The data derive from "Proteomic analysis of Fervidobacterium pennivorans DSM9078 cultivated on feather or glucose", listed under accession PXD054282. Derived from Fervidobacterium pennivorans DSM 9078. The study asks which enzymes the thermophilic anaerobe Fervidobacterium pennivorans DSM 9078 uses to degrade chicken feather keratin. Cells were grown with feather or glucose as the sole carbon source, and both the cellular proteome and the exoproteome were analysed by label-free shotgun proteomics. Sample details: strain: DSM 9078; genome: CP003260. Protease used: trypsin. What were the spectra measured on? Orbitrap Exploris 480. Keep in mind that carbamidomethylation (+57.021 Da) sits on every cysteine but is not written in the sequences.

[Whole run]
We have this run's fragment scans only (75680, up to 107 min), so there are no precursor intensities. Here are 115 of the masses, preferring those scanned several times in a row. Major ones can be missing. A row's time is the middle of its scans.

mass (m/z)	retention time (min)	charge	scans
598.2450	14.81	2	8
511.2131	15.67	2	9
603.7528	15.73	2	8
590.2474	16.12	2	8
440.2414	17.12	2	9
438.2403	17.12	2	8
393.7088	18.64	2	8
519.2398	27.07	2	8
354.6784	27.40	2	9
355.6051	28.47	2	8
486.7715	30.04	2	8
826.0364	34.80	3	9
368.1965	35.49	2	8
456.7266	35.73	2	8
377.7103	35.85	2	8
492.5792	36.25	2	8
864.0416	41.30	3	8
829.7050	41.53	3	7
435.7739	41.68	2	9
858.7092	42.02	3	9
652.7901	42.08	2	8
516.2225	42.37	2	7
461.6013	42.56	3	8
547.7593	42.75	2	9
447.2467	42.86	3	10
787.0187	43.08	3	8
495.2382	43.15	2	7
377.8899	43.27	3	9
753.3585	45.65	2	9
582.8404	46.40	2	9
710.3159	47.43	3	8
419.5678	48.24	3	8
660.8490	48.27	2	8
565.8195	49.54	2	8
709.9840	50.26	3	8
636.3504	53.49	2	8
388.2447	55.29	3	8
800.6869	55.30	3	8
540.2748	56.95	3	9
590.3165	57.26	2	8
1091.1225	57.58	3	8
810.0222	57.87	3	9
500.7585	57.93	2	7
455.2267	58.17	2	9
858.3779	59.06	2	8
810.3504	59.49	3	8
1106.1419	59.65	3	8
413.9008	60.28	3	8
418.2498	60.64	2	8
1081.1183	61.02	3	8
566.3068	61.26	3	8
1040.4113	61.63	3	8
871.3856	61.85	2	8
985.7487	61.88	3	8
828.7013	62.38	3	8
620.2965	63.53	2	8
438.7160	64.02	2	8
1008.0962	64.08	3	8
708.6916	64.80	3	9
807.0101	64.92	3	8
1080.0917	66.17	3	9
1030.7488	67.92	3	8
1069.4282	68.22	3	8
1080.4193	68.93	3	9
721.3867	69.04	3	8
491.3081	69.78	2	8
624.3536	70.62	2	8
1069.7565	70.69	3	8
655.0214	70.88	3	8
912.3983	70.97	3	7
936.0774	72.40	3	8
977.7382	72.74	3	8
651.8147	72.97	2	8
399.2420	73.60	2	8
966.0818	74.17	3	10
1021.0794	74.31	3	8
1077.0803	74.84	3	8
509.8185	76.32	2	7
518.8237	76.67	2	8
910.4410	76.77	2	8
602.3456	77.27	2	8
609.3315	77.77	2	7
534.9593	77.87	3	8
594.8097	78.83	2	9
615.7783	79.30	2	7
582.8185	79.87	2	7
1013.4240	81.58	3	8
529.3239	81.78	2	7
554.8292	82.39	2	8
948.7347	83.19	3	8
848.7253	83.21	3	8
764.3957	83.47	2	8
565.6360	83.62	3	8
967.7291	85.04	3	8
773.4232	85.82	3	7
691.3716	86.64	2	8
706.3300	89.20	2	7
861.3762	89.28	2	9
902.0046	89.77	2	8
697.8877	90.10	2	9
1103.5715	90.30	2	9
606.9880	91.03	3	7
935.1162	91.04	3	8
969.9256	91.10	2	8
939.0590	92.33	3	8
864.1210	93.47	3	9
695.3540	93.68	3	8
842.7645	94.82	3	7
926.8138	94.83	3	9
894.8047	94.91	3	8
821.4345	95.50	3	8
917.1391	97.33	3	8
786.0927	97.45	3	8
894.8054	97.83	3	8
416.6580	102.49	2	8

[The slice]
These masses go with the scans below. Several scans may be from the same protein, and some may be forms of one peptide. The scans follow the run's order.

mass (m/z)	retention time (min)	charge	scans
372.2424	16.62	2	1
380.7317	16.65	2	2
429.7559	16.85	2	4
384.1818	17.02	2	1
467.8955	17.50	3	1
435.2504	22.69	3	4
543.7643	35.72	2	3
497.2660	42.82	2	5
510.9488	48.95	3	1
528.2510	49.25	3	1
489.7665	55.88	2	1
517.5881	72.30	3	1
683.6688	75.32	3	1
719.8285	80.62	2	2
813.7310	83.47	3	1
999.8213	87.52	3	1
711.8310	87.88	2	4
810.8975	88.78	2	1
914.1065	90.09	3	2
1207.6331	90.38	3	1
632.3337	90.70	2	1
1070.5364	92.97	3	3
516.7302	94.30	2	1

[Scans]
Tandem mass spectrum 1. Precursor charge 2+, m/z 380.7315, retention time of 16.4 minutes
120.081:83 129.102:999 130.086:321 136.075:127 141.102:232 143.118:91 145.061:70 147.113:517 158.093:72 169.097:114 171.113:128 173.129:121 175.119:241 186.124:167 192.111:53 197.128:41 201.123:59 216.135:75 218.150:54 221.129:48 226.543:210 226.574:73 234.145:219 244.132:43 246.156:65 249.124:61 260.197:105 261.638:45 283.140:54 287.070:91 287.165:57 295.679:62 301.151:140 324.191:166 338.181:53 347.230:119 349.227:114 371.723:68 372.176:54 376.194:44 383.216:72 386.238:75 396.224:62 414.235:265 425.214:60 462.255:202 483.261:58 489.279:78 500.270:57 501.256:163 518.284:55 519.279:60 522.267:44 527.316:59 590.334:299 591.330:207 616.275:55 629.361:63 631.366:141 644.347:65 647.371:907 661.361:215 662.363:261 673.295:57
Peak annotations: y1 +K at 147.113, y2 +S at 234.145, y3 +I at 347.230, y4 +D at 462.255, y5²⁺ +K at 295.679, y6 +G at 647.371, y6²⁺ at 324.191, b2 +LG at 171.113, b4 +KD at 414.235, b5 +I at 527.316, y1-H2O at 129.102, y1-NH3 at 130.086, y2-H2O at 216.135, y5-NH3²⁺ at 287.165, y6-H2O at 629.361, b4-H2O at 396.224, a2 at 143.118, a4 at 386.238, precursor-H2O²⁺ at 371.723, GKD internal at 301.151
Assignment: LGKDISK
Conf.: confident, 99%
From: Glutamate dehydrogenase (Ferpe_1357, H9UD41)

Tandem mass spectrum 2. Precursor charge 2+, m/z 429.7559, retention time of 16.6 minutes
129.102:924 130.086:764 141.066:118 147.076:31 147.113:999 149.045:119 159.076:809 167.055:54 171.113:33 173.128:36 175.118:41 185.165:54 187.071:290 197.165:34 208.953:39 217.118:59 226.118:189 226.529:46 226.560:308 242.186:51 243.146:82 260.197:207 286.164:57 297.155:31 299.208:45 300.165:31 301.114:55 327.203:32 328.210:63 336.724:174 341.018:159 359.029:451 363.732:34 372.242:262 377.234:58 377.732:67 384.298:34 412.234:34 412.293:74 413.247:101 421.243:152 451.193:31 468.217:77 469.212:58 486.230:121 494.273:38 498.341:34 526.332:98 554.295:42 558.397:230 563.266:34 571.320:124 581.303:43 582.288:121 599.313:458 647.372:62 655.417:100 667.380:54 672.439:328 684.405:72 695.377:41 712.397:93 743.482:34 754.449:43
Peak annotations: y1 +K at 147.113, y2 +I at 260.197, y5 +KGL at 558.397, y6 +N at 672.439, y6²⁺ at 336.724, y7 +A at 743.482, y7²⁺ at 372.242, b2 +DA at 187.071, b3 +N at 301.114, b5 +KG at 486.230, b6 +L at 599.313, b7 +I at 712.397, y1-H2O at 129.102, y1-NH3 at 130.086, y2-H2O at 242.186, y4-H2O at 412.293, y6-NH3 at 655.417, y6-NH3²⁺ at 328.210, y7-NH3²⁺ at 363.732, b5-H2O at 468.217, b6-H2O at 581.303, b6-NH3 at 582.288, b7-NH3 at 695.377, a2 at 159.076, a6 at 571.320, a7 at 684.405, precursor-NH3²⁺ at 421.243, GL internal at 171.113, NK internal at 243.146, KGL internal at 299.208, NKG internal at 300.165, NKGL internal at 413.247
Assignment: DANKGLIK
Conf.: confident, 99%
From: Glutamate dehydrogenase (Ferpe_1357, H9UD41)

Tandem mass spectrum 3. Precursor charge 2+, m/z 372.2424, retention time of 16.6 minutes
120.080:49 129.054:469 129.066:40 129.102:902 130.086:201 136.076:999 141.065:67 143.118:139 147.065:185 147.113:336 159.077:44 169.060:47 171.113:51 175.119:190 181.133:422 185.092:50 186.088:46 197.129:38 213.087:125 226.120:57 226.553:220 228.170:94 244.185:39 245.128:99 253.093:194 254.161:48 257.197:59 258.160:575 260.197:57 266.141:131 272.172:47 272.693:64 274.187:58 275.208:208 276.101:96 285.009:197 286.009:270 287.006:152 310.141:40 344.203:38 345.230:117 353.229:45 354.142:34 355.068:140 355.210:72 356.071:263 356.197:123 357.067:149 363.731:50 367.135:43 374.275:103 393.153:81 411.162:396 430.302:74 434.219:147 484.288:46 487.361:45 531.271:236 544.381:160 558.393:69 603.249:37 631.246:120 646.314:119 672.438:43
Against scan 2, this peptide measures about 115.03 Da lighter. Shared peaks include scan 2's y1, y2, y5 and y6. Moved by the same mass: scan 2's b3 to 186.088 (b2 here), b6 to 484.288 (b5 here).
Peak annotations: y1 +K at 147.113, y2 +I at 260.197, y4 +GL at 430.302, y5 +K at 558.393, y6 +N at 672.438, b2 +AN at 186.088, b5 +KGL at 484.288, y1-H2O at 129.102, y1-NH3 at 130.086, b2-NH3 at 169.060, precursor-NH3²⁺ at 363.731
Assignment: ANKGLIK
Conf.: likely, 70%
From: Glutamate dehydrogenase (Ferpe_1357, H9UD41), if the peptide is right

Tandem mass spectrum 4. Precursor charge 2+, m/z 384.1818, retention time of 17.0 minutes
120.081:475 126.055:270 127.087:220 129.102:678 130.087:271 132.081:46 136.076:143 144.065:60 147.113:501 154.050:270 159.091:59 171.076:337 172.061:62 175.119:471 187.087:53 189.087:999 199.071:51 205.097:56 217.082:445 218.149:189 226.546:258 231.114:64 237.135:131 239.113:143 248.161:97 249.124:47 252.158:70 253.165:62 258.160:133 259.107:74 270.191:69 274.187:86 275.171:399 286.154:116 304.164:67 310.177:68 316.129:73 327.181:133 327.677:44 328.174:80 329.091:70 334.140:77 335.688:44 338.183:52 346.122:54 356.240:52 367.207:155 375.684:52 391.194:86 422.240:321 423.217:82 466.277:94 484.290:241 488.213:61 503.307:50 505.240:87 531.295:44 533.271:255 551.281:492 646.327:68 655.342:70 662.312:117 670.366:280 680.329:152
Peak annotations: y1 +K at 147.113, y2 +A at 218.149, y3 +G at 275.171, y4 +F at 422.240, y5 +E at 551.281, y6 +E at 680.329, b2 +SE at 217.082, b3 +E at 346.122, y1-H2O at 129.102, y1-NH3 at 130.087, y5-H2O at 533.271, y6-H2O at 662.312, b2-H2O at 199.071, a2 at 189.087, FG internal at 205.097, EFG-H2O internal at 316.129, EFG internal at 334.140, immonium F at 120.081
Assignment: SEEFGAK
Conf.: confident, 99%
From: Glutamate dehydrogenase (Ferpe_1357, H9UD41)

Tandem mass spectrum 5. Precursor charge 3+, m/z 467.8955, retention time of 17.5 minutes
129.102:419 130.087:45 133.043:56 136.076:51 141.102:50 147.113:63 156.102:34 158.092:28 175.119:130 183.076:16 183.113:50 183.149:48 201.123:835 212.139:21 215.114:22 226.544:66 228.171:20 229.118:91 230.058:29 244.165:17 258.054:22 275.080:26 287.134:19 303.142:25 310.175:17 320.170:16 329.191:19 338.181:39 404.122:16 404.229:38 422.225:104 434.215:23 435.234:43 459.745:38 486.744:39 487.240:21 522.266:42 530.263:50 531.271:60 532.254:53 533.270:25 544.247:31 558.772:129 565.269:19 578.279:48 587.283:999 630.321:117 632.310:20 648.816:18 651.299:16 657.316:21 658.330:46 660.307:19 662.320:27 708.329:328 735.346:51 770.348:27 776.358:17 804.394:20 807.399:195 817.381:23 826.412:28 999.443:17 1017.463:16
Peak annotations: y1 +R at 175.119, y4 +ATG at 404.229, y5 +E at 533.270, y6 +P at 630.321, y8²⁺ +GR at 422.225, y9²⁺ +E at 486.744, y10²⁺ +S at 530.263, y11²⁺ +G at 558.772, y12²⁺ +G at 587.283, b2 +DL at 229.118, y1-NH3 at 158.092, y2-NH3 at 215.114, y8-NH3 at 826.412, y12-H2O²⁺ at 578.279, a2 at 201.123
Assignment: DLGGSEGRPEATGR
Conf.: confident, 99%
From: Glutamate dehydrogenase (Ferpe_1357, H9UD41)

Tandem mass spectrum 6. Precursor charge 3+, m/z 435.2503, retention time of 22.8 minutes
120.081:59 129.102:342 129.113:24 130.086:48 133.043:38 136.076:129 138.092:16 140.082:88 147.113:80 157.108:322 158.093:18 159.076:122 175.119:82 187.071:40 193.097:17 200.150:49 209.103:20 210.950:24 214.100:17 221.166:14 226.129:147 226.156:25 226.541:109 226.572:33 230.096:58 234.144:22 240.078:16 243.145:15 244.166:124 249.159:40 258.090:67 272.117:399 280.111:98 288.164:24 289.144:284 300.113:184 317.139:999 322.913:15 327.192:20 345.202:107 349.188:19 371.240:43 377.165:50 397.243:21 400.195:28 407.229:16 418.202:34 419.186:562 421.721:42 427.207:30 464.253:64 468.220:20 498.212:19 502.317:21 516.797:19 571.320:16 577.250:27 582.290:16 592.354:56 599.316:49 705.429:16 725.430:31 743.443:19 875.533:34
Relative to scan 2, the neutral mass is about 445.23 Da heavier. Shared peaks include scan 2's b2, b6 and y1. Moved by the same mass: scan 2's y2 to 705.429 (y6 here).
Peak annotations: y1 +K at 147.113, y2 +P at 244.166, y3 +Y at 407.229, y4 +G at 464.253, y6 +IK at 705.429, y8 +GL at 875.533, y9²⁺ +K at 502.317, b2 +DA at 187.071, b6 at 599.316, y1-H2O at 129.102, y1-NH3 at 130.086, y2-H2O at 226.156, y5-NH3²⁺ at 288.164, b5-H2O at 468.220, b6-NH3 at 582.290, a2 at 159.076, a6 at 571.320, immonium Y at 136.076
Assignment: DANKGLIKGYPK
Conf.: confident, 99%
From: Glutamate dehydrogenase (Ferpe_1357, H9UD41)

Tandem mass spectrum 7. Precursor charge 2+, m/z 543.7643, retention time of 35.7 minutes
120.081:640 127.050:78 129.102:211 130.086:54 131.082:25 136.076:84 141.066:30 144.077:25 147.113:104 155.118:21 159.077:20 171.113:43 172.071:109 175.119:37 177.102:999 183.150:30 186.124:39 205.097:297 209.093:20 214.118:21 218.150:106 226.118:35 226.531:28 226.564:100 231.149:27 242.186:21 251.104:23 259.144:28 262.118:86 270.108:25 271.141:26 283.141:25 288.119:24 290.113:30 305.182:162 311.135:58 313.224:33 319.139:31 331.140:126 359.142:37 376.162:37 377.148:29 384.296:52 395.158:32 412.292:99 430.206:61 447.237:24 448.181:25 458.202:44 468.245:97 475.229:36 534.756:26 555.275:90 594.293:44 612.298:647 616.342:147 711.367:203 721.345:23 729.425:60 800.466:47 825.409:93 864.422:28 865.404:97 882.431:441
Peak annotations: y1 +K at 147.113, y2 +A at 218.150, y3 +S at 305.182, y4 +Y at 468.245, y5 +S at 555.275, y6 +G at 612.298, y7 +V at 711.367, y8 +N at 825.409, y9 +G at 882.431, b2 +GF at 205.097, b3 +G at 262.118, b4 +N at 376.162, b5 +V at 475.229, y1-H2O at 129.102, y1-NH3 at 130.086, y6-H2O at 594.293, y9-H2O at 864.422, y9-NH3 at 865.404, b5-NH3 at 458.202, a2 at 177.102, a5 at 447.237, precursor-H2O²⁺ at 534.756, SA-CO internal at 131.082, SA-H2O internal at 141.066, GN-CO internal at 144.077, SA internal at 159.077, GN internal at 172.071, NV-CO internal at 186.124, NV internal at 214.118, SY internal at 251.104, GNV internal at 271.141, FGN internal at 319.139, GSYS internal at 395.158, immonium F at 120.081, immonium Y at 136.076
Assignment: GFGNVGSYSAK
Conf.: confident, 99%
From: Glutamate dehydrogenase (Ferpe_1357, H9UD41)

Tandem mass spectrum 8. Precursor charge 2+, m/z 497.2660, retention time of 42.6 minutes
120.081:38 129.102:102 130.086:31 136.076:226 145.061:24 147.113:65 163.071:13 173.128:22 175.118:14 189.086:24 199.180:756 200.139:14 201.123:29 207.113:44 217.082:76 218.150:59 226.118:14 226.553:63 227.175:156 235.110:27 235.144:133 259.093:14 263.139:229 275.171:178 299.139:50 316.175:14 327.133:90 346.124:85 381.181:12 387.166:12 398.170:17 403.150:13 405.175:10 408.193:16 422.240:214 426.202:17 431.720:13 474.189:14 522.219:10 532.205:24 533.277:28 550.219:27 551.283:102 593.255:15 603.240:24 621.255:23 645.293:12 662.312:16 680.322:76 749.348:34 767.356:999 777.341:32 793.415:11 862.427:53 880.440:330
Compared with scan 4, the neutral mass is about 226.17 Da heavier. Shared peaks include that scan's y1, y2, y3, y4, y5 and y6.
Peak annotations: y1 +K at 147.113, y2 +A at 218.150, y3 +G at 275.171, y4 +F at 422.240, y5 +E at 551.283, y6 +E at 680.322, y7 +S at 767.356, y8 +L at 880.440, b2 +IL at 227.175, y1-H2O at 129.102, y1-NH3 at 130.086, y2-H2O at 200.139, y2-NH3 at 201.123, y5-H2O at 533.277, y6-H2O at 662.312, y7-H2O at 749.348, y8-H2O at 862.427, y8-H2O²⁺ at 431.720, a2 at 199.180, SE-CO internal at 189.086, SE internal at 217.082, EE internal at 259.093, SEE internal at 346.124, EFGA internal at 405.175, immonium F at 120.081
Assignment: ILSEEFGAK
Conf.: confident, 99%
From: Glutamate dehydrogenase (Ferpe_1357, H9UD41)

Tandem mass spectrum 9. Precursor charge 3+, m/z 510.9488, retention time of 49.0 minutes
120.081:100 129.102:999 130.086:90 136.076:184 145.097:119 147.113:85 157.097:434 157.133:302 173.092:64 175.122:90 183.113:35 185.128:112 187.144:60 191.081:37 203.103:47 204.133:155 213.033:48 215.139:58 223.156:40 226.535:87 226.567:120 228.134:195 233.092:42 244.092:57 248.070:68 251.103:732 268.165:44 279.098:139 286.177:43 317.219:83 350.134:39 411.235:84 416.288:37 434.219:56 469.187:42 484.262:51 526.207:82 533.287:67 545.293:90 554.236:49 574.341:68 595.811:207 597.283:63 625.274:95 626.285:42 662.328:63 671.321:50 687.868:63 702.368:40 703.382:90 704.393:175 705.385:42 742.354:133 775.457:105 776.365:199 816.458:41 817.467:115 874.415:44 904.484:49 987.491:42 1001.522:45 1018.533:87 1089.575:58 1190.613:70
Peak annotations: y1 +K at 147.113, y2 +G at 204.133, y3 +L at 317.219, y4 +V at 416.288, y7 +ACK at 775.457, y8 +E at 904.484, y9 +N at 1018.533, y10 +A at 1089.575, y10²⁺ at 545.293, y11 +T at 1190.613, y11²⁺ at 595.811, y13²⁺ +AI at 687.868, b2 +GV at 157.097, b3 +A at 228.134, y1-NH3 at 130.086, y9-NH3 at 1001.522, a2 at 129.102, AIT-H2O internal at 268.165, AIT internal at 286.177
Assignment: GVAITANEACKVLGK
Conf.: confident, 99%
From: Glutamate dehydrogenase (Ferpe_1357, H9UD41)

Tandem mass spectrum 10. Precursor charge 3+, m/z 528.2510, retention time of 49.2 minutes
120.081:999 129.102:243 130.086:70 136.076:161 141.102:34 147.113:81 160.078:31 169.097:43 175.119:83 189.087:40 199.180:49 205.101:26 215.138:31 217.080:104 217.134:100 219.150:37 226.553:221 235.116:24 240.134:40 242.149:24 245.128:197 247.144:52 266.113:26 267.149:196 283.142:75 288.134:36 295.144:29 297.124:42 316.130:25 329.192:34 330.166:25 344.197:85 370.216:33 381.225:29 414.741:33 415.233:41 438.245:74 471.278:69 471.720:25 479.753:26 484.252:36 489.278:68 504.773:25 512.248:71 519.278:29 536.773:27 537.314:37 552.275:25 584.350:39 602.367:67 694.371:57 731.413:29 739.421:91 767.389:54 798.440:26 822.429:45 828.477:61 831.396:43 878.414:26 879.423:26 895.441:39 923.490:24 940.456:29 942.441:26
Peak annotations: y1 +K at 147.113, y3 +PH at 381.225, y4 +G at 438.245, y5 +V at 537.314, y7 +M(ox)M(ox) at 831.396, y9²⁺ +IQ at 536.773, b2 +FF at 295.144, y1-H2O at 129.102, y1-NH3 at 130.086, y7-CH4SO at 767.389, y8-CH4SO at 895.441, a2 at 267.149, SEI internal at 330.166, immonium F at 120.081
Assignment: FFSEIQM(ox)M(ox)VGPHK
Conf.: confident, 99%
From: Glutamate dehydrogenase (Ferpe_1357, H9UD41)

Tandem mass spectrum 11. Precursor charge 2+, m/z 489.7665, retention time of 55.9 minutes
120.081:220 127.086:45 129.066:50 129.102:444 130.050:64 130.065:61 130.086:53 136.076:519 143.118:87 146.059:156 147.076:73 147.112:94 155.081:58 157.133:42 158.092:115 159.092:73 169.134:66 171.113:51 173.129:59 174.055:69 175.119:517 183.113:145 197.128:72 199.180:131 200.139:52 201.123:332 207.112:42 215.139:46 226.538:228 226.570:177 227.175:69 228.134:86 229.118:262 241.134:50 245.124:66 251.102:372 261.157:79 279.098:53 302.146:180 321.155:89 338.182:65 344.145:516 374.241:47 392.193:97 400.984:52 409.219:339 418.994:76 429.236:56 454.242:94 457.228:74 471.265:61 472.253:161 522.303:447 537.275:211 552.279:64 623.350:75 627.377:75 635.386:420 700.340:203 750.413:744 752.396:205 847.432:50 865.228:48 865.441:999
Peak annotations: y1 +R at 175.119, y2 +Y at 338.182, y3 +A at 409.219, y4 +I at 522.303, y5 +L at 635.386, y6 +D at 750.413, y7 +D at 865.441, b2 +ID at 229.118, b3 +D at 344.145, b4 +L at 457.228, y1-NH3 at 158.092, y2-NH3 at 321.155, y3-NH3 at 392.193, y7-H2O at 847.432, a2 at 201.123, a4 at 429.236, LI-CO internal at 199.180, LI internal at 227.175, immonium Y at 136.076
Assignment: IDDLIAYR
Conf.: confident, 99%
From: Glutamate dehydrogenase (Ferpe_1357, H9UD41)

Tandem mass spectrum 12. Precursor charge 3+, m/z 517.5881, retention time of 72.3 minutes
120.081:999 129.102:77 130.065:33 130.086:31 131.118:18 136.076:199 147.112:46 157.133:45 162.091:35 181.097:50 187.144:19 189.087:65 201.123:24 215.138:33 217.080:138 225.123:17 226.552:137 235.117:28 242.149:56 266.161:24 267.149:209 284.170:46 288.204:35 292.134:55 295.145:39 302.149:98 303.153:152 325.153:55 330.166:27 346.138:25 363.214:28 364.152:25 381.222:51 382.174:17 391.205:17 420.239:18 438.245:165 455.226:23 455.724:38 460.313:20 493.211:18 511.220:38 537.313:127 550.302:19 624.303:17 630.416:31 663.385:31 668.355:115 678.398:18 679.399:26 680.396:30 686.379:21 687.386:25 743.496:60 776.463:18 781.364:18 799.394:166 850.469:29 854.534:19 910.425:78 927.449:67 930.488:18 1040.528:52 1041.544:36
Compared with scan 10, this peptide measures about 31.99 Da lighter. Shared peaks include scan 10's b2, y1, y3, y4 and y5. Moved by the same mass: scan 10's y7 to 799.394.
Peak annotations: y1 +K at 147.112, y2 +H at 284.170, y3 +P at 381.222, y4 +G at 438.245, y5 +V at 537.313, y6 +M at 668.355, y7 +M at 799.394, y8 +Q at 927.449, y9 +I at 1040.528, b2 +FF at 295.145, b3 +S at 382.174, b4 +E at 511.220, b5 +I at 624.303, y1-H2O at 129.102, y1-NH3 at 130.086, y2-H2O at 266.161, y3-H2O at 363.214, y8-NH3 at 910.425, y8-NH3²⁺ at 455.724, b4-H2O at 493.211, a2 at 267.149, SE-CO internal at 189.087, SE internal at 217.080, PH internal at 235.117, IQ internal at 242.149, SEI internal at 330.166, FSE-H2O internal at 346.138, FSE internal at 364.152, immonium F at 120.081
Assignment: FFSEIQMMVGPHK
Conf.: confident, 99%
From: Glutamate dehydrogenase (Ferpe_1357, H9UD41)

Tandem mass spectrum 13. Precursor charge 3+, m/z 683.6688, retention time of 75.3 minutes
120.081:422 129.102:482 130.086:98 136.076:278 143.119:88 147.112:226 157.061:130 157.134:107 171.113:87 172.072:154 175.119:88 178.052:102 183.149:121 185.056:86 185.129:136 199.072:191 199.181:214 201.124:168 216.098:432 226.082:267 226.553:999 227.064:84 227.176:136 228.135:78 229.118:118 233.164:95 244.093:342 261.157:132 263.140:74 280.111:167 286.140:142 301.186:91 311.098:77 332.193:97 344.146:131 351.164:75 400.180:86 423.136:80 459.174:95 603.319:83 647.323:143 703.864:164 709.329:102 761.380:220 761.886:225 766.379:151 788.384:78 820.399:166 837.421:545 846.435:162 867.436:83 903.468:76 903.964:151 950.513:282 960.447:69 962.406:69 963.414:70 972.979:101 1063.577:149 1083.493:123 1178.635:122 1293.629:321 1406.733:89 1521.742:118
Peak annotations: y1 +K at 147.112, y2 +N at 261.157, y3 +A at 332.193, y5 +RD at 603.319, y6 +Y at 766.379, y7 +A at 837.421, y8 +I at 950.513, y9 +L at 1063.577, y10 +D at 1178.635, y11 +D at 1293.629, y11²⁺ at 647.323, y12 +I at 1406.733, y12²⁺ at 703.864, y13 +D at 1521.742, y13²⁺ at 761.380, y15²⁺ +GL at 846.435, y16²⁺ +N at 903.468, b2 +NE at 244.093, y1-H2O at 129.102, y1-NH3 at 130.086, y7-NH3 at 820.399, b2-H2O at 226.082, b2-NH3 at 227.064, a2 at 216.098, GL-CO internal at 143.119, IA-CO internal at 157.134, GL internal at 171.113, NG internal at 172.072, IA internal at 185.129, LI-CO internal at 199.181, LD-CO internal at 201.124, LI internal at 227.176, LD internal at 229.118, GLD internal at 286.140, DID internal at 344.146, NGLD internal at 400.180, DIDD internal at 459.174, immonium Y at 136.076, y13²⁺ 13C at 761.886, y16²⁺ 13C at 903.964
Assignment: NENGLDIDDLIAYRDANK
Conf.: confident, 99%
From: Glutamate dehydrogenase (Ferpe_1357, H9UD41)

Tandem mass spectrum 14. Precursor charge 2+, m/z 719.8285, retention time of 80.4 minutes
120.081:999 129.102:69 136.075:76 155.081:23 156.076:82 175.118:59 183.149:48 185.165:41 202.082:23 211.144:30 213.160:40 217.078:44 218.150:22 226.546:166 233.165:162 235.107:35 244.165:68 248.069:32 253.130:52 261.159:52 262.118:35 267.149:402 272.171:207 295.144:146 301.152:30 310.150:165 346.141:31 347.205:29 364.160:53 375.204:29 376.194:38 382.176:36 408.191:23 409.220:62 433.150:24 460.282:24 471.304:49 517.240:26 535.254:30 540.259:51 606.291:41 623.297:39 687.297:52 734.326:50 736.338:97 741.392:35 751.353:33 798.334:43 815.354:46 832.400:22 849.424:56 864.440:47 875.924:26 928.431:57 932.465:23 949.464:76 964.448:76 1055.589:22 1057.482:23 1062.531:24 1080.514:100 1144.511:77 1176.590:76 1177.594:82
Compared with scan 12, the neutral mass is about 112.10 Da lighter. Recurring here: scan 12's b2 and b3. Shifted by that mass: that scan's y7 to 687.297 (y6 here), y8 to 815.354 (y7 here), y9 to 928.431 (y8 here).
Peak annotations: y1 +H at 156.076, y2 +P at 253.130, y3 +G at 310.150, y4 +V at 409.220, y5 +M at 540.259, y6 +M(ox) at 687.297, y7 +Q at 815.354, y8 +I at 928.431, y9 +E at 1057.482, y10 +S at 1144.511, b2 +FF at 295.144, b3 +S at 382.176, y6-CH4SO at 623.297, y7-CH4SO at 751.353, y7-NH3 at 798.334, y8-CH4SO at 864.440, y10-CH4SO at 1080.514, b3-H2O at 364.160, b5-H2O at 606.291, a2 at 267.149, GP internal at 155.081, FS internal at 235.107, immonium F at 120.081
Assignment: FFSEIQM(ox)MVGPH
Conf.: probable, 95%
From: Glutamate dehydrogenase (Ferpe_1357, H9UD41)

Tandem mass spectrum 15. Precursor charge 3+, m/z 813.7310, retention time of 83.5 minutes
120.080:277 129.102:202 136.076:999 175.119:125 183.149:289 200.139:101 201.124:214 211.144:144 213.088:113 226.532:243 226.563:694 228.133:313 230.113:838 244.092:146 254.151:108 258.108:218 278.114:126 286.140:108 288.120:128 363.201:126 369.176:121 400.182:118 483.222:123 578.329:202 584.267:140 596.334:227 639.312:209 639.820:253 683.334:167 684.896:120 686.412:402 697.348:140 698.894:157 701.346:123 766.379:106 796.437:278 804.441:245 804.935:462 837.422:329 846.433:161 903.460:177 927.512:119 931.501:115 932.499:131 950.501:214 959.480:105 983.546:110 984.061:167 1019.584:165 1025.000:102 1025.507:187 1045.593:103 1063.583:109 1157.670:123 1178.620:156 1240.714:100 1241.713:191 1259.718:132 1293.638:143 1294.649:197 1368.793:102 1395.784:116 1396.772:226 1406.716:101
Compared with scan 13, this peptide measures about 390.19 Da heavier. Shared peaks include that scan's y7, y8, y9, y10, y11, y12, y15²⁺ and y16²⁺.
Peak annotations: y6 at 766.379, y7 +A at 837.422, y8 +I at 950.501, y9 +L at 1063.583, y10 +D at 1178.620, y11 +D at 1293.638, y12 +I at 1406.716, y15²⁺ +GLD at 846.433, y16²⁺ +N at 903.460, y18²⁺ +NE at 1025.000, b3 +GGL at 228.133, y1-H2O at 129.102, y8-H2O at 932.499, y9-H2O at 1045.593, a3 at 200.139, GLD internal at 286.140, NGLD internal at 400.182, immonium Y at 136.076, y18²⁺ 13C at 1025.507, y11 13C at 1294.649
Assignment: GGLYNENGLDIDDLIAYRDANK
Conf.: confident, 99%
From: Glutamate dehydrogenase (Ferpe_1357, H9UD41)

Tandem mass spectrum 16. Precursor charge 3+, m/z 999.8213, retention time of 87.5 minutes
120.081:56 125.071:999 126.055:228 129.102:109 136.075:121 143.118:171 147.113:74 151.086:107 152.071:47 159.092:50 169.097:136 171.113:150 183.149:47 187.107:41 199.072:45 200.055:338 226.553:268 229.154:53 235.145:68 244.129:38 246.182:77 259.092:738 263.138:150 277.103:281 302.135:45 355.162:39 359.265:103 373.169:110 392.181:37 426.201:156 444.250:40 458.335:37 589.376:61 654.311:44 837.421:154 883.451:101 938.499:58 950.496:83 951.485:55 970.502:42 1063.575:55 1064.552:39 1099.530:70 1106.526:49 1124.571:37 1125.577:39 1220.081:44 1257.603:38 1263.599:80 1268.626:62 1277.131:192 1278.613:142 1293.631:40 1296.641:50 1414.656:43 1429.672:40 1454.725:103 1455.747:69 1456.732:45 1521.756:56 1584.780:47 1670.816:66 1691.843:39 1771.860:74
Against scan 15, this peptide measures about 558.27 Da heavier. The peaks in common include scan 15's y7, y8, y9 and y11.
Peak annotations: y1 +K at 147.113, y7 at 837.421, y8 +I at 950.496, y9 +L at 1063.575, y11 +DD at 1293.631, y13 +DI at 1521.756, y15 +GL at 1691.843, y19²⁺ at 1106.526, y22²⁺ +GGL at 1220.081, y23²⁺ +S at 1263.599, b2 +AV at 171.113, b4 +SD at 373.169, y1-H2O at 129.102, y2-NH3 at 244.129, b4-H2O at 355.162, a2 at 143.118, immonium Y at 136.075
Assignment: AVSDVSGGLYNENGLDIDDLIAYRDANK
Conf.: probable, 90%
From: Glutamate dehydrogenase (Ferpe_1357, H9UD41)

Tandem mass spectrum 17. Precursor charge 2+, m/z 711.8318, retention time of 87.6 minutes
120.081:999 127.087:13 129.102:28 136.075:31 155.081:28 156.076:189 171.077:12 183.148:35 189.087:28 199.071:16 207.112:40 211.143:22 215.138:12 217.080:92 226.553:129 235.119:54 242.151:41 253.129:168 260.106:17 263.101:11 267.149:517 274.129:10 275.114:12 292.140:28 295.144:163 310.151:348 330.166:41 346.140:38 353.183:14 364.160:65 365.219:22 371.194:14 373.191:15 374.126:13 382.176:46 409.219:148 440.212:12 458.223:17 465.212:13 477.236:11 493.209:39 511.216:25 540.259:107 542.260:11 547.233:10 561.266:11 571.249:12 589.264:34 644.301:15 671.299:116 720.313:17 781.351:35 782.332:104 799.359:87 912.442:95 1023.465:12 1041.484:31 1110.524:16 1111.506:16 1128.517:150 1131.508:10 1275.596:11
Compared with scan 14, this peptide measures about 15.99 Da lighter. The peaks in common include that scan's b2, b3, y1, y2, y3, y4 and y5. Shifted by that mass: scan 14's y6 to 671.299, y7 to 799.359, y8 to 912.442, y9 to 1041.484, y10 to 1128.517.
Peak annotations: y1 +H at 156.076, y2 +P at 253.129, y3 +G at 310.151, y4 +V at 409.219, y5 +M at 540.259, y6 +M at 671.299, y7 +Q at 799.359, y8 +I at 912.442, y9 +E at 1041.484, y10 +S at 1128.517, y11 +F at 1275.596, b2 +FF at 295.144, b3 +S at 382.176, b4 +E at 511.216, y2-H2O at 235.119, y3-H2O at 292.140, y7-NH3 at 782.332, y9-H2O at 1023.465, b4-H2O at 493.209, a2 at 267.149, GP-CO internal at 127.087, GP internal at 155.081, SE-CO internal at 189.087, SE-H2O internal at 199.071, SE internal at 217.080, IQ internal at 242.151, QM internal at 260.106, SEI internal at 330.166, EIQ-H2O internal at 353.183, EIQ internal at 371.194, IQM internal at 373.191, SEIQ internal at 458.223, FSEI internal at 477.236, immonium F at 120.081
Assignment: FFSEIQMMVGPH
Conf.: confident, 99%
From: Glutamate dehydrogenase (Ferpe_1357, H9UD41)

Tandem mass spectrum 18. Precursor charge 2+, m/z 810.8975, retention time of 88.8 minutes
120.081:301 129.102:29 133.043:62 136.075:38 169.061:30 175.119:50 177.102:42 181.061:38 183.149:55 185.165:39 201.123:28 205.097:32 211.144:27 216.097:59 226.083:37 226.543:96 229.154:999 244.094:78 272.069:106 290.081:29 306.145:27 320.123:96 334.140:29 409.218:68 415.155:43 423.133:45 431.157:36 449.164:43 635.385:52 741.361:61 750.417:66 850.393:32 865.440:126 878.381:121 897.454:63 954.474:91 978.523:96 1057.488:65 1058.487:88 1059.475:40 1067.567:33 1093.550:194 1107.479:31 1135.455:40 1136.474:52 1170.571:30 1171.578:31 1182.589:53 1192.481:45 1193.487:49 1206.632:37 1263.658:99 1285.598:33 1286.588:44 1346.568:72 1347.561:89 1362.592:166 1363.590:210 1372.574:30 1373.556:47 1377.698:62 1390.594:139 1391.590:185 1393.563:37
Against scan 13, this peptide measures about 428.20 Da lighter. Shared peaks include scan 13's b2. Moved by the same mass: that scan's y5 to 175.119 (y1 here), y7 to 409.218 (y3 here), y9 to 635.385 (y5 here), y10 to 750.417 (y6 here), y11 to 865.440 (y7 here).
Peak annotations: y1 +R at 175.119, y3 +AY at 409.218, y5 +LI at 635.385, y6 +D at 750.417, y7 +D at 865.440, y8 +I at 978.523, y9 +D at 1093.550, y10 +L at 1206.632, y11 +G at 1263.658, y12 +N at 1377.698, b2 +NE at 244.094, b4 +NG at 415.155, b2-H2O at 226.083, a2 at 216.097, immonium Y at 136.075
Assignment: NENGLDIDDLIAYR
Conf.: confident, 99%
From: Glutamate dehydrogenase (Ferpe_1357, H9UD41)

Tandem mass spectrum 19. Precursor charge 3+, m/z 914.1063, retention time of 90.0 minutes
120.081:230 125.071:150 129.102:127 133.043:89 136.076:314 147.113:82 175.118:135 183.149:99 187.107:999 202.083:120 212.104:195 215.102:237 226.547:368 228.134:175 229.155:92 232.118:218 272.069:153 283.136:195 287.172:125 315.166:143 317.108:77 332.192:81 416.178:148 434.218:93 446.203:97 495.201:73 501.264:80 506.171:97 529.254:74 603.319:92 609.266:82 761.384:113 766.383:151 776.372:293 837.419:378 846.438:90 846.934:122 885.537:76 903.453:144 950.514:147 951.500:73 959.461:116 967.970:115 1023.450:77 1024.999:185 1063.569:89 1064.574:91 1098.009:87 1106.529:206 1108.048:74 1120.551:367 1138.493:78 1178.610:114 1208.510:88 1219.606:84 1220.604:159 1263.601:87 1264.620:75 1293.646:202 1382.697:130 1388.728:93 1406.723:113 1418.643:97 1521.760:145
Against scan 16, the neutral mass is about 257.14 Da lighter. Shared peaks include scan 16's y1, y7, y8, y9, y11, y13, y19²⁺ and y23²⁺.
Peak annotations: y1 +K at 147.113, y3 +AN at 332.192, y5 +RD at 603.319, y6 +Y at 766.383, y7 +A at 837.419, y8 +I at 950.514, y9 +L at 1063.569, y10 +D at 1178.610, y11 +D at 1293.646, y12 +I at 1406.723, y13 +D at 1521.760, y13²⁺ at 761.384, y15²⁺ +GL at 846.438, y16²⁺ +N at 903.453, y17²⁺ +E at 967.970, y18²⁺ +N at 1024.999, y19²⁺ +Y at 1106.529, y23²⁺ at 1263.601, b2 +DV at 215.102, b5 +SGG at 416.178, b6 +L at 529.254, y1-H2O at 129.102, y3-NH3 at 315.166, y12-H2O at 1388.728, y17-NH3²⁺ at 959.461, y19-NH3²⁺ at 1098.009, a2 at 187.107, a6 at 501.264, SGG internal at 202.083, GGL internal at 228.134, immonium Y at 136.076, y15²⁺ 13C at 846.934, y9 13C at 1064.574
Assignment: DVSGGLYNENGLDIDDLIAYRDANK
Conf.: confident, 99%
From: Glutamate dehydrogenase (Ferpe_1357, H9UD41)

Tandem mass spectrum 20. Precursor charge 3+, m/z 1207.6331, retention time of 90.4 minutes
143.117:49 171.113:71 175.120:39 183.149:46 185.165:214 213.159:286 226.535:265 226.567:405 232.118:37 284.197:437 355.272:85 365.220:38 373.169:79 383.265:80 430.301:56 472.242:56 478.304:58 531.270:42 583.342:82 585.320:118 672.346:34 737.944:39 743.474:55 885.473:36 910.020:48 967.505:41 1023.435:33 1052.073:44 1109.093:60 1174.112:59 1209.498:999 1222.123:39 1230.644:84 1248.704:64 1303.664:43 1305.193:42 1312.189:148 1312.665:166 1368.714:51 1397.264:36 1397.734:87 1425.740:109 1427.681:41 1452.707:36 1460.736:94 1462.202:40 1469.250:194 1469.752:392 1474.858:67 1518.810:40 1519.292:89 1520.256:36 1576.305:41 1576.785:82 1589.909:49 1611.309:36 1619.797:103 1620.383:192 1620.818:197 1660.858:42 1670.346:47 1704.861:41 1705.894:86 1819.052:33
Peak annotations: y4 at 430.301, y7 +ANK at 743.474, y11 at 1248.704, y13 +LI at 1474.858, y13²⁺ at 737.944, y14 +D at 1589.909, y19²⁺ at 1052.073, y20²⁺ +N at 1109.093, y22²⁺ +NE at 1230.644, y23²⁺ +Y at 1312.189, y24²⁺ +L at 1368.714, y26²⁺ +GG at 1425.740, y27²⁺ +S at 1469.250, y28²⁺ +V at 1518.810, y29²⁺ +D at 1576.305, y30²⁺ +S at 1619.797, y32²⁺ +AV at 1704.861, b2 +IV at 213.159, b3 +A at 284.197, b4 +V at 383.265, b6 +SD at 585.320, b10 at 885.473, y3-H2O at 355.272, y22-NH3²⁺ at 1222.123, y23-NH3²⁺ at 1303.664, y27-NH3²⁺ at 1460.736, y30-NH3²⁺ at 1611.309, y31-NH3²⁺ at 1660.858, a2 at 185.165, AVSD internal at 373.169, y27²⁺ 13C at 1469.752
Assignment: IVAVSDVSGGLYNENGLDIDDLIAYRDANKGLIK
Conf.: confident, 99%
From: Glutamate dehydrogenase (Ferpe_1357, H9UD41)

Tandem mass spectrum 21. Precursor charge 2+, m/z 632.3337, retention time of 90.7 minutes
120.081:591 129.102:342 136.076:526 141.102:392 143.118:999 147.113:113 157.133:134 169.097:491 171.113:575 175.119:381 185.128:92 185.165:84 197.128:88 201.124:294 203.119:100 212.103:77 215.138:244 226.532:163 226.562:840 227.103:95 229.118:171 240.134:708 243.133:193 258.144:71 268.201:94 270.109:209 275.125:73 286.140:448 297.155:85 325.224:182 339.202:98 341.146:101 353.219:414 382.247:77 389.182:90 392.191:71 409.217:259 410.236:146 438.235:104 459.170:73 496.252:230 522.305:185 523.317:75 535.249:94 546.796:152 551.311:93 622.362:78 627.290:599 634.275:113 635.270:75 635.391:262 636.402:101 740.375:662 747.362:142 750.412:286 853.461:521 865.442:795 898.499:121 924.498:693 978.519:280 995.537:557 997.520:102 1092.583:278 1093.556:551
Against scan 11, the neutral mass is about 285.13 Da heavier. Shared peaks include scan 11's y1, y3, y4, y5, y6 and y7.
Peak annotations: y1 +R at 175.119, y3 +AY at 409.217, y4 +I at 522.305, y5 +L at 635.391, y6 +D at 750.412, y7 +D at 865.442, y8 +I at 978.519, y9 +D at 1093.556, b2 +GL at 171.113, b3 +D at 286.140, y3-NH3 at 392.191, a2 at 143.118, a3 at 258.144, DIDD internal at 459.170, immonium Y at 136.076
Assignment: GLDIDDLIAYR
Conf.: confident, 99%
From: Glutamate dehydrogenase (Ferpe_1357, H9UD41)

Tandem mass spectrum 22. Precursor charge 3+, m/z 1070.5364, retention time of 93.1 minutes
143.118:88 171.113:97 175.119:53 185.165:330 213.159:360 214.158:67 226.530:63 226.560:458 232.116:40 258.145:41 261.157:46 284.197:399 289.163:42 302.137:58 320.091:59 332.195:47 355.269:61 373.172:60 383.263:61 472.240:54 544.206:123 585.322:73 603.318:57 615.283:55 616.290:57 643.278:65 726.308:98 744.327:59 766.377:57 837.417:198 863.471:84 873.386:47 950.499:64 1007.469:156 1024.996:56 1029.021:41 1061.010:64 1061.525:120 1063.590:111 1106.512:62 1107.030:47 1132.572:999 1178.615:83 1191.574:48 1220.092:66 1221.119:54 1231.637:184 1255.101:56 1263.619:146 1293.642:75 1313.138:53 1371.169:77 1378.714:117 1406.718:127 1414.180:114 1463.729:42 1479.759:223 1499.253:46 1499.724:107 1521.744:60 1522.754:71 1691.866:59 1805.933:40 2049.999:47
Relative to scan 16, the neutral mass is about 212.15 Da heavier. Recurring here: scan 16's y8, y9, y11, y13, y15, y19²⁺, y22²⁺ and y23²⁺. Moved by the same mass: that scan's b2 to 383.263 (b4 here), b4 to 585.322 (b6 here).
Peak annotations: y2 +NK at 261.157, y3 +A at 332.195, y5 +RD at 603.318, y6 +Y at 766.377, y7 +A at 837.417, y8 +I at 950.499, y9 +L at 1063.590, y10 +D at 1178.615, y11 +D at 1293.642, y12 +I at 1406.718, y13 +D at 1521.744, y15 +GL at 1691.866, y16 +N at 1805.933, y18²⁺ +NE at 1024.996, y19²⁺ +Y at 1106.512, y21²⁺ +GL at 1191.574, y22²⁺ +G at 1220.092, y23²⁺ +S at 1263.619, y24²⁺ +V at 1313.138, y26²⁺ +SD at 1414.180, y27²⁺ +V at 1463.729, y28²⁺ +A at 1499.253, b2 +IV at 213.159, b3 +A at 284.197, b4 +V at 383.263, b6 +SD at 585.322, y23-NH3²⁺ at 1255.101, a2 at 185.165, a4 at 355.269, VA-CO internal at 143.118, VA internal at 171.113, AVS internal at 258.145, VSD internal at 302.137, AVSD internal at 373.172, y13 13C at 1522.754
Assignment: IVAVSDVSGGLYNENGLDIDDLIAYRDANK
Conf.: confident, 99%
From: Glutamate dehydrogenase (Ferpe_1357, H9UD41)
Probable second peptide in the scan: QLGM(ox)DVTFVPGDFNTLVNR (2+, m/z 1070.03): y1 at 175.119, y2 at 289.163, y7 at 863.471, y10 at 1132.572, y11 at 1231.637, y12 at 1378.714, y13 at 1479.759

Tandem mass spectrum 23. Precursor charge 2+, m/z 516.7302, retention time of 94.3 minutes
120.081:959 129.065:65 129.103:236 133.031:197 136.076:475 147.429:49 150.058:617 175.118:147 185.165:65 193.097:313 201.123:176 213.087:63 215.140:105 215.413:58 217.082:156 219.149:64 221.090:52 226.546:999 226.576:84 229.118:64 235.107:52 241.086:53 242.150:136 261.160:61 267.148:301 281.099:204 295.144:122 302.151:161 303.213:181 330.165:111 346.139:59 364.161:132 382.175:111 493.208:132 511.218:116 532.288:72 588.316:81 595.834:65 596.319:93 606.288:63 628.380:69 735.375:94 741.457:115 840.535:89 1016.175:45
Against scan 17, the neutral mass is about 390.20 Da lighter. Recurring here: scan 17's b2, b3 and b4. Shifted by that mass: that scan's y5 to 150.058 (y1 here), y6 to 281.099 (y2 here).
Peak annotations: y1 +M at 150.058, y2 +M at 281.099, b2 +FF at 295.144, b3 +S at 382.175, b4 +E at 511.218, b3-H2O at 364.161, b4-H2O at 493.208, b5-H2O at 606.288, a2 at 267.148, SEI internal at 330.165, immonium F at 120.081
Assignment: FFSEIQMM
Conf.: confident, 99%
From: Glutamate dehydrogenase (Ferpe_1357, H9UD41)

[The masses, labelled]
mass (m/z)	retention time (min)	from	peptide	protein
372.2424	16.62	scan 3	ANKGLIK (uncertain)	Glutamate dehydrogenase (H9UD41), if the peptide is right
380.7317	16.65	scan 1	LGKDISK	Glutamate dehydrogenase (H9UD41)
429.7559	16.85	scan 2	DANKGLIK	Glutamate dehydrogenase (H9UD41)
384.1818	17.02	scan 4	SEEFGAK	Glutamate dehydrogenase (H9UD41)
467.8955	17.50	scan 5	DLGGSEGRPEATGR	Glutamate dehydrogenase (H9UD41)
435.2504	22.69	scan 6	DANKGLIKGYPK	Glutamate dehydrogenase (H9UD41)
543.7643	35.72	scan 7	GFGNVGSYSAK	Glutamate dehydrogenase (H9UD41)
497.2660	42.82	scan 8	ILSEEFGAK	Glutamate dehydrogenase (H9UD41)
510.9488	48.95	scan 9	GVAITANEACKVLGK	Glutamate dehydrogenase (H9UD41)
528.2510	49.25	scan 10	FFSEIQM(ox)M(ox)VGPHK	Glutamate dehydrogenase (H9UD41)
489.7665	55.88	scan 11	IDDLIAYR	Glutamate dehydrogenase (H9UD41)
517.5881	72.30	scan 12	FFSEIQMMVGPHK	Glutamate dehydrogenase (H9UD41)
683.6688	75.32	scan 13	NENGLDIDDLIAYRDANK	Glutamate dehydrogenase (H9UD41)
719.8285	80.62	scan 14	FFSEIQM(ox)MVGPH	Glutamate dehydrogenase (H9UD41)
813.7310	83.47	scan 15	GGLYNENGLDIDDLIAYRDANK	Glutamate dehydrogenase (H9UD41)
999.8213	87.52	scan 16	AVSDVSGGLYNENGLDIDDLIAYRDANK	Glutamate dehydrogenase (H9UD41)
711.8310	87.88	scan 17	FFSEIQMMVGPH	Glutamate dehydrogenase (H9UD41)
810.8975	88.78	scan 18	NENGLDIDDLIAYR	Glutamate dehydrogenase (H9UD41)
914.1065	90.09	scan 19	DVSGGLYNENGLDIDDLIAYRDANK	Glutamate dehydrogenase (H9UD41)
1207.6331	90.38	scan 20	IVAVSDVSGGLYNENGLDIDDLIAYRDANKGLIK	Glutamate dehydrogenase (H9UD41)
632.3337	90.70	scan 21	GLDIDDLIAYR	Glutamate dehydrogenase (H9UD41)
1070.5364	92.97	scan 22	IVAVSDVSGGLYNENGLDIDDLIAYRDANK	Glutamate dehydrogenase (H9UD41)
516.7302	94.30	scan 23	FFSEIQMM	Glutamate dehydrogenase (H9UD41)

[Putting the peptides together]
- Scans 1, 2, 4, 5, 6, 7, 8, 9, 10, 11, 12, 13, 14, 15, 16, 17, 18, 19, 20, 21, 22 and 23: 20 peptides of Glutamate dehydrogenase (Ferpe_1357, H9UD41). These scans cover residues 136-148, 187-219 and 226-283 of its 427 residues. Scan 3 may belong here too.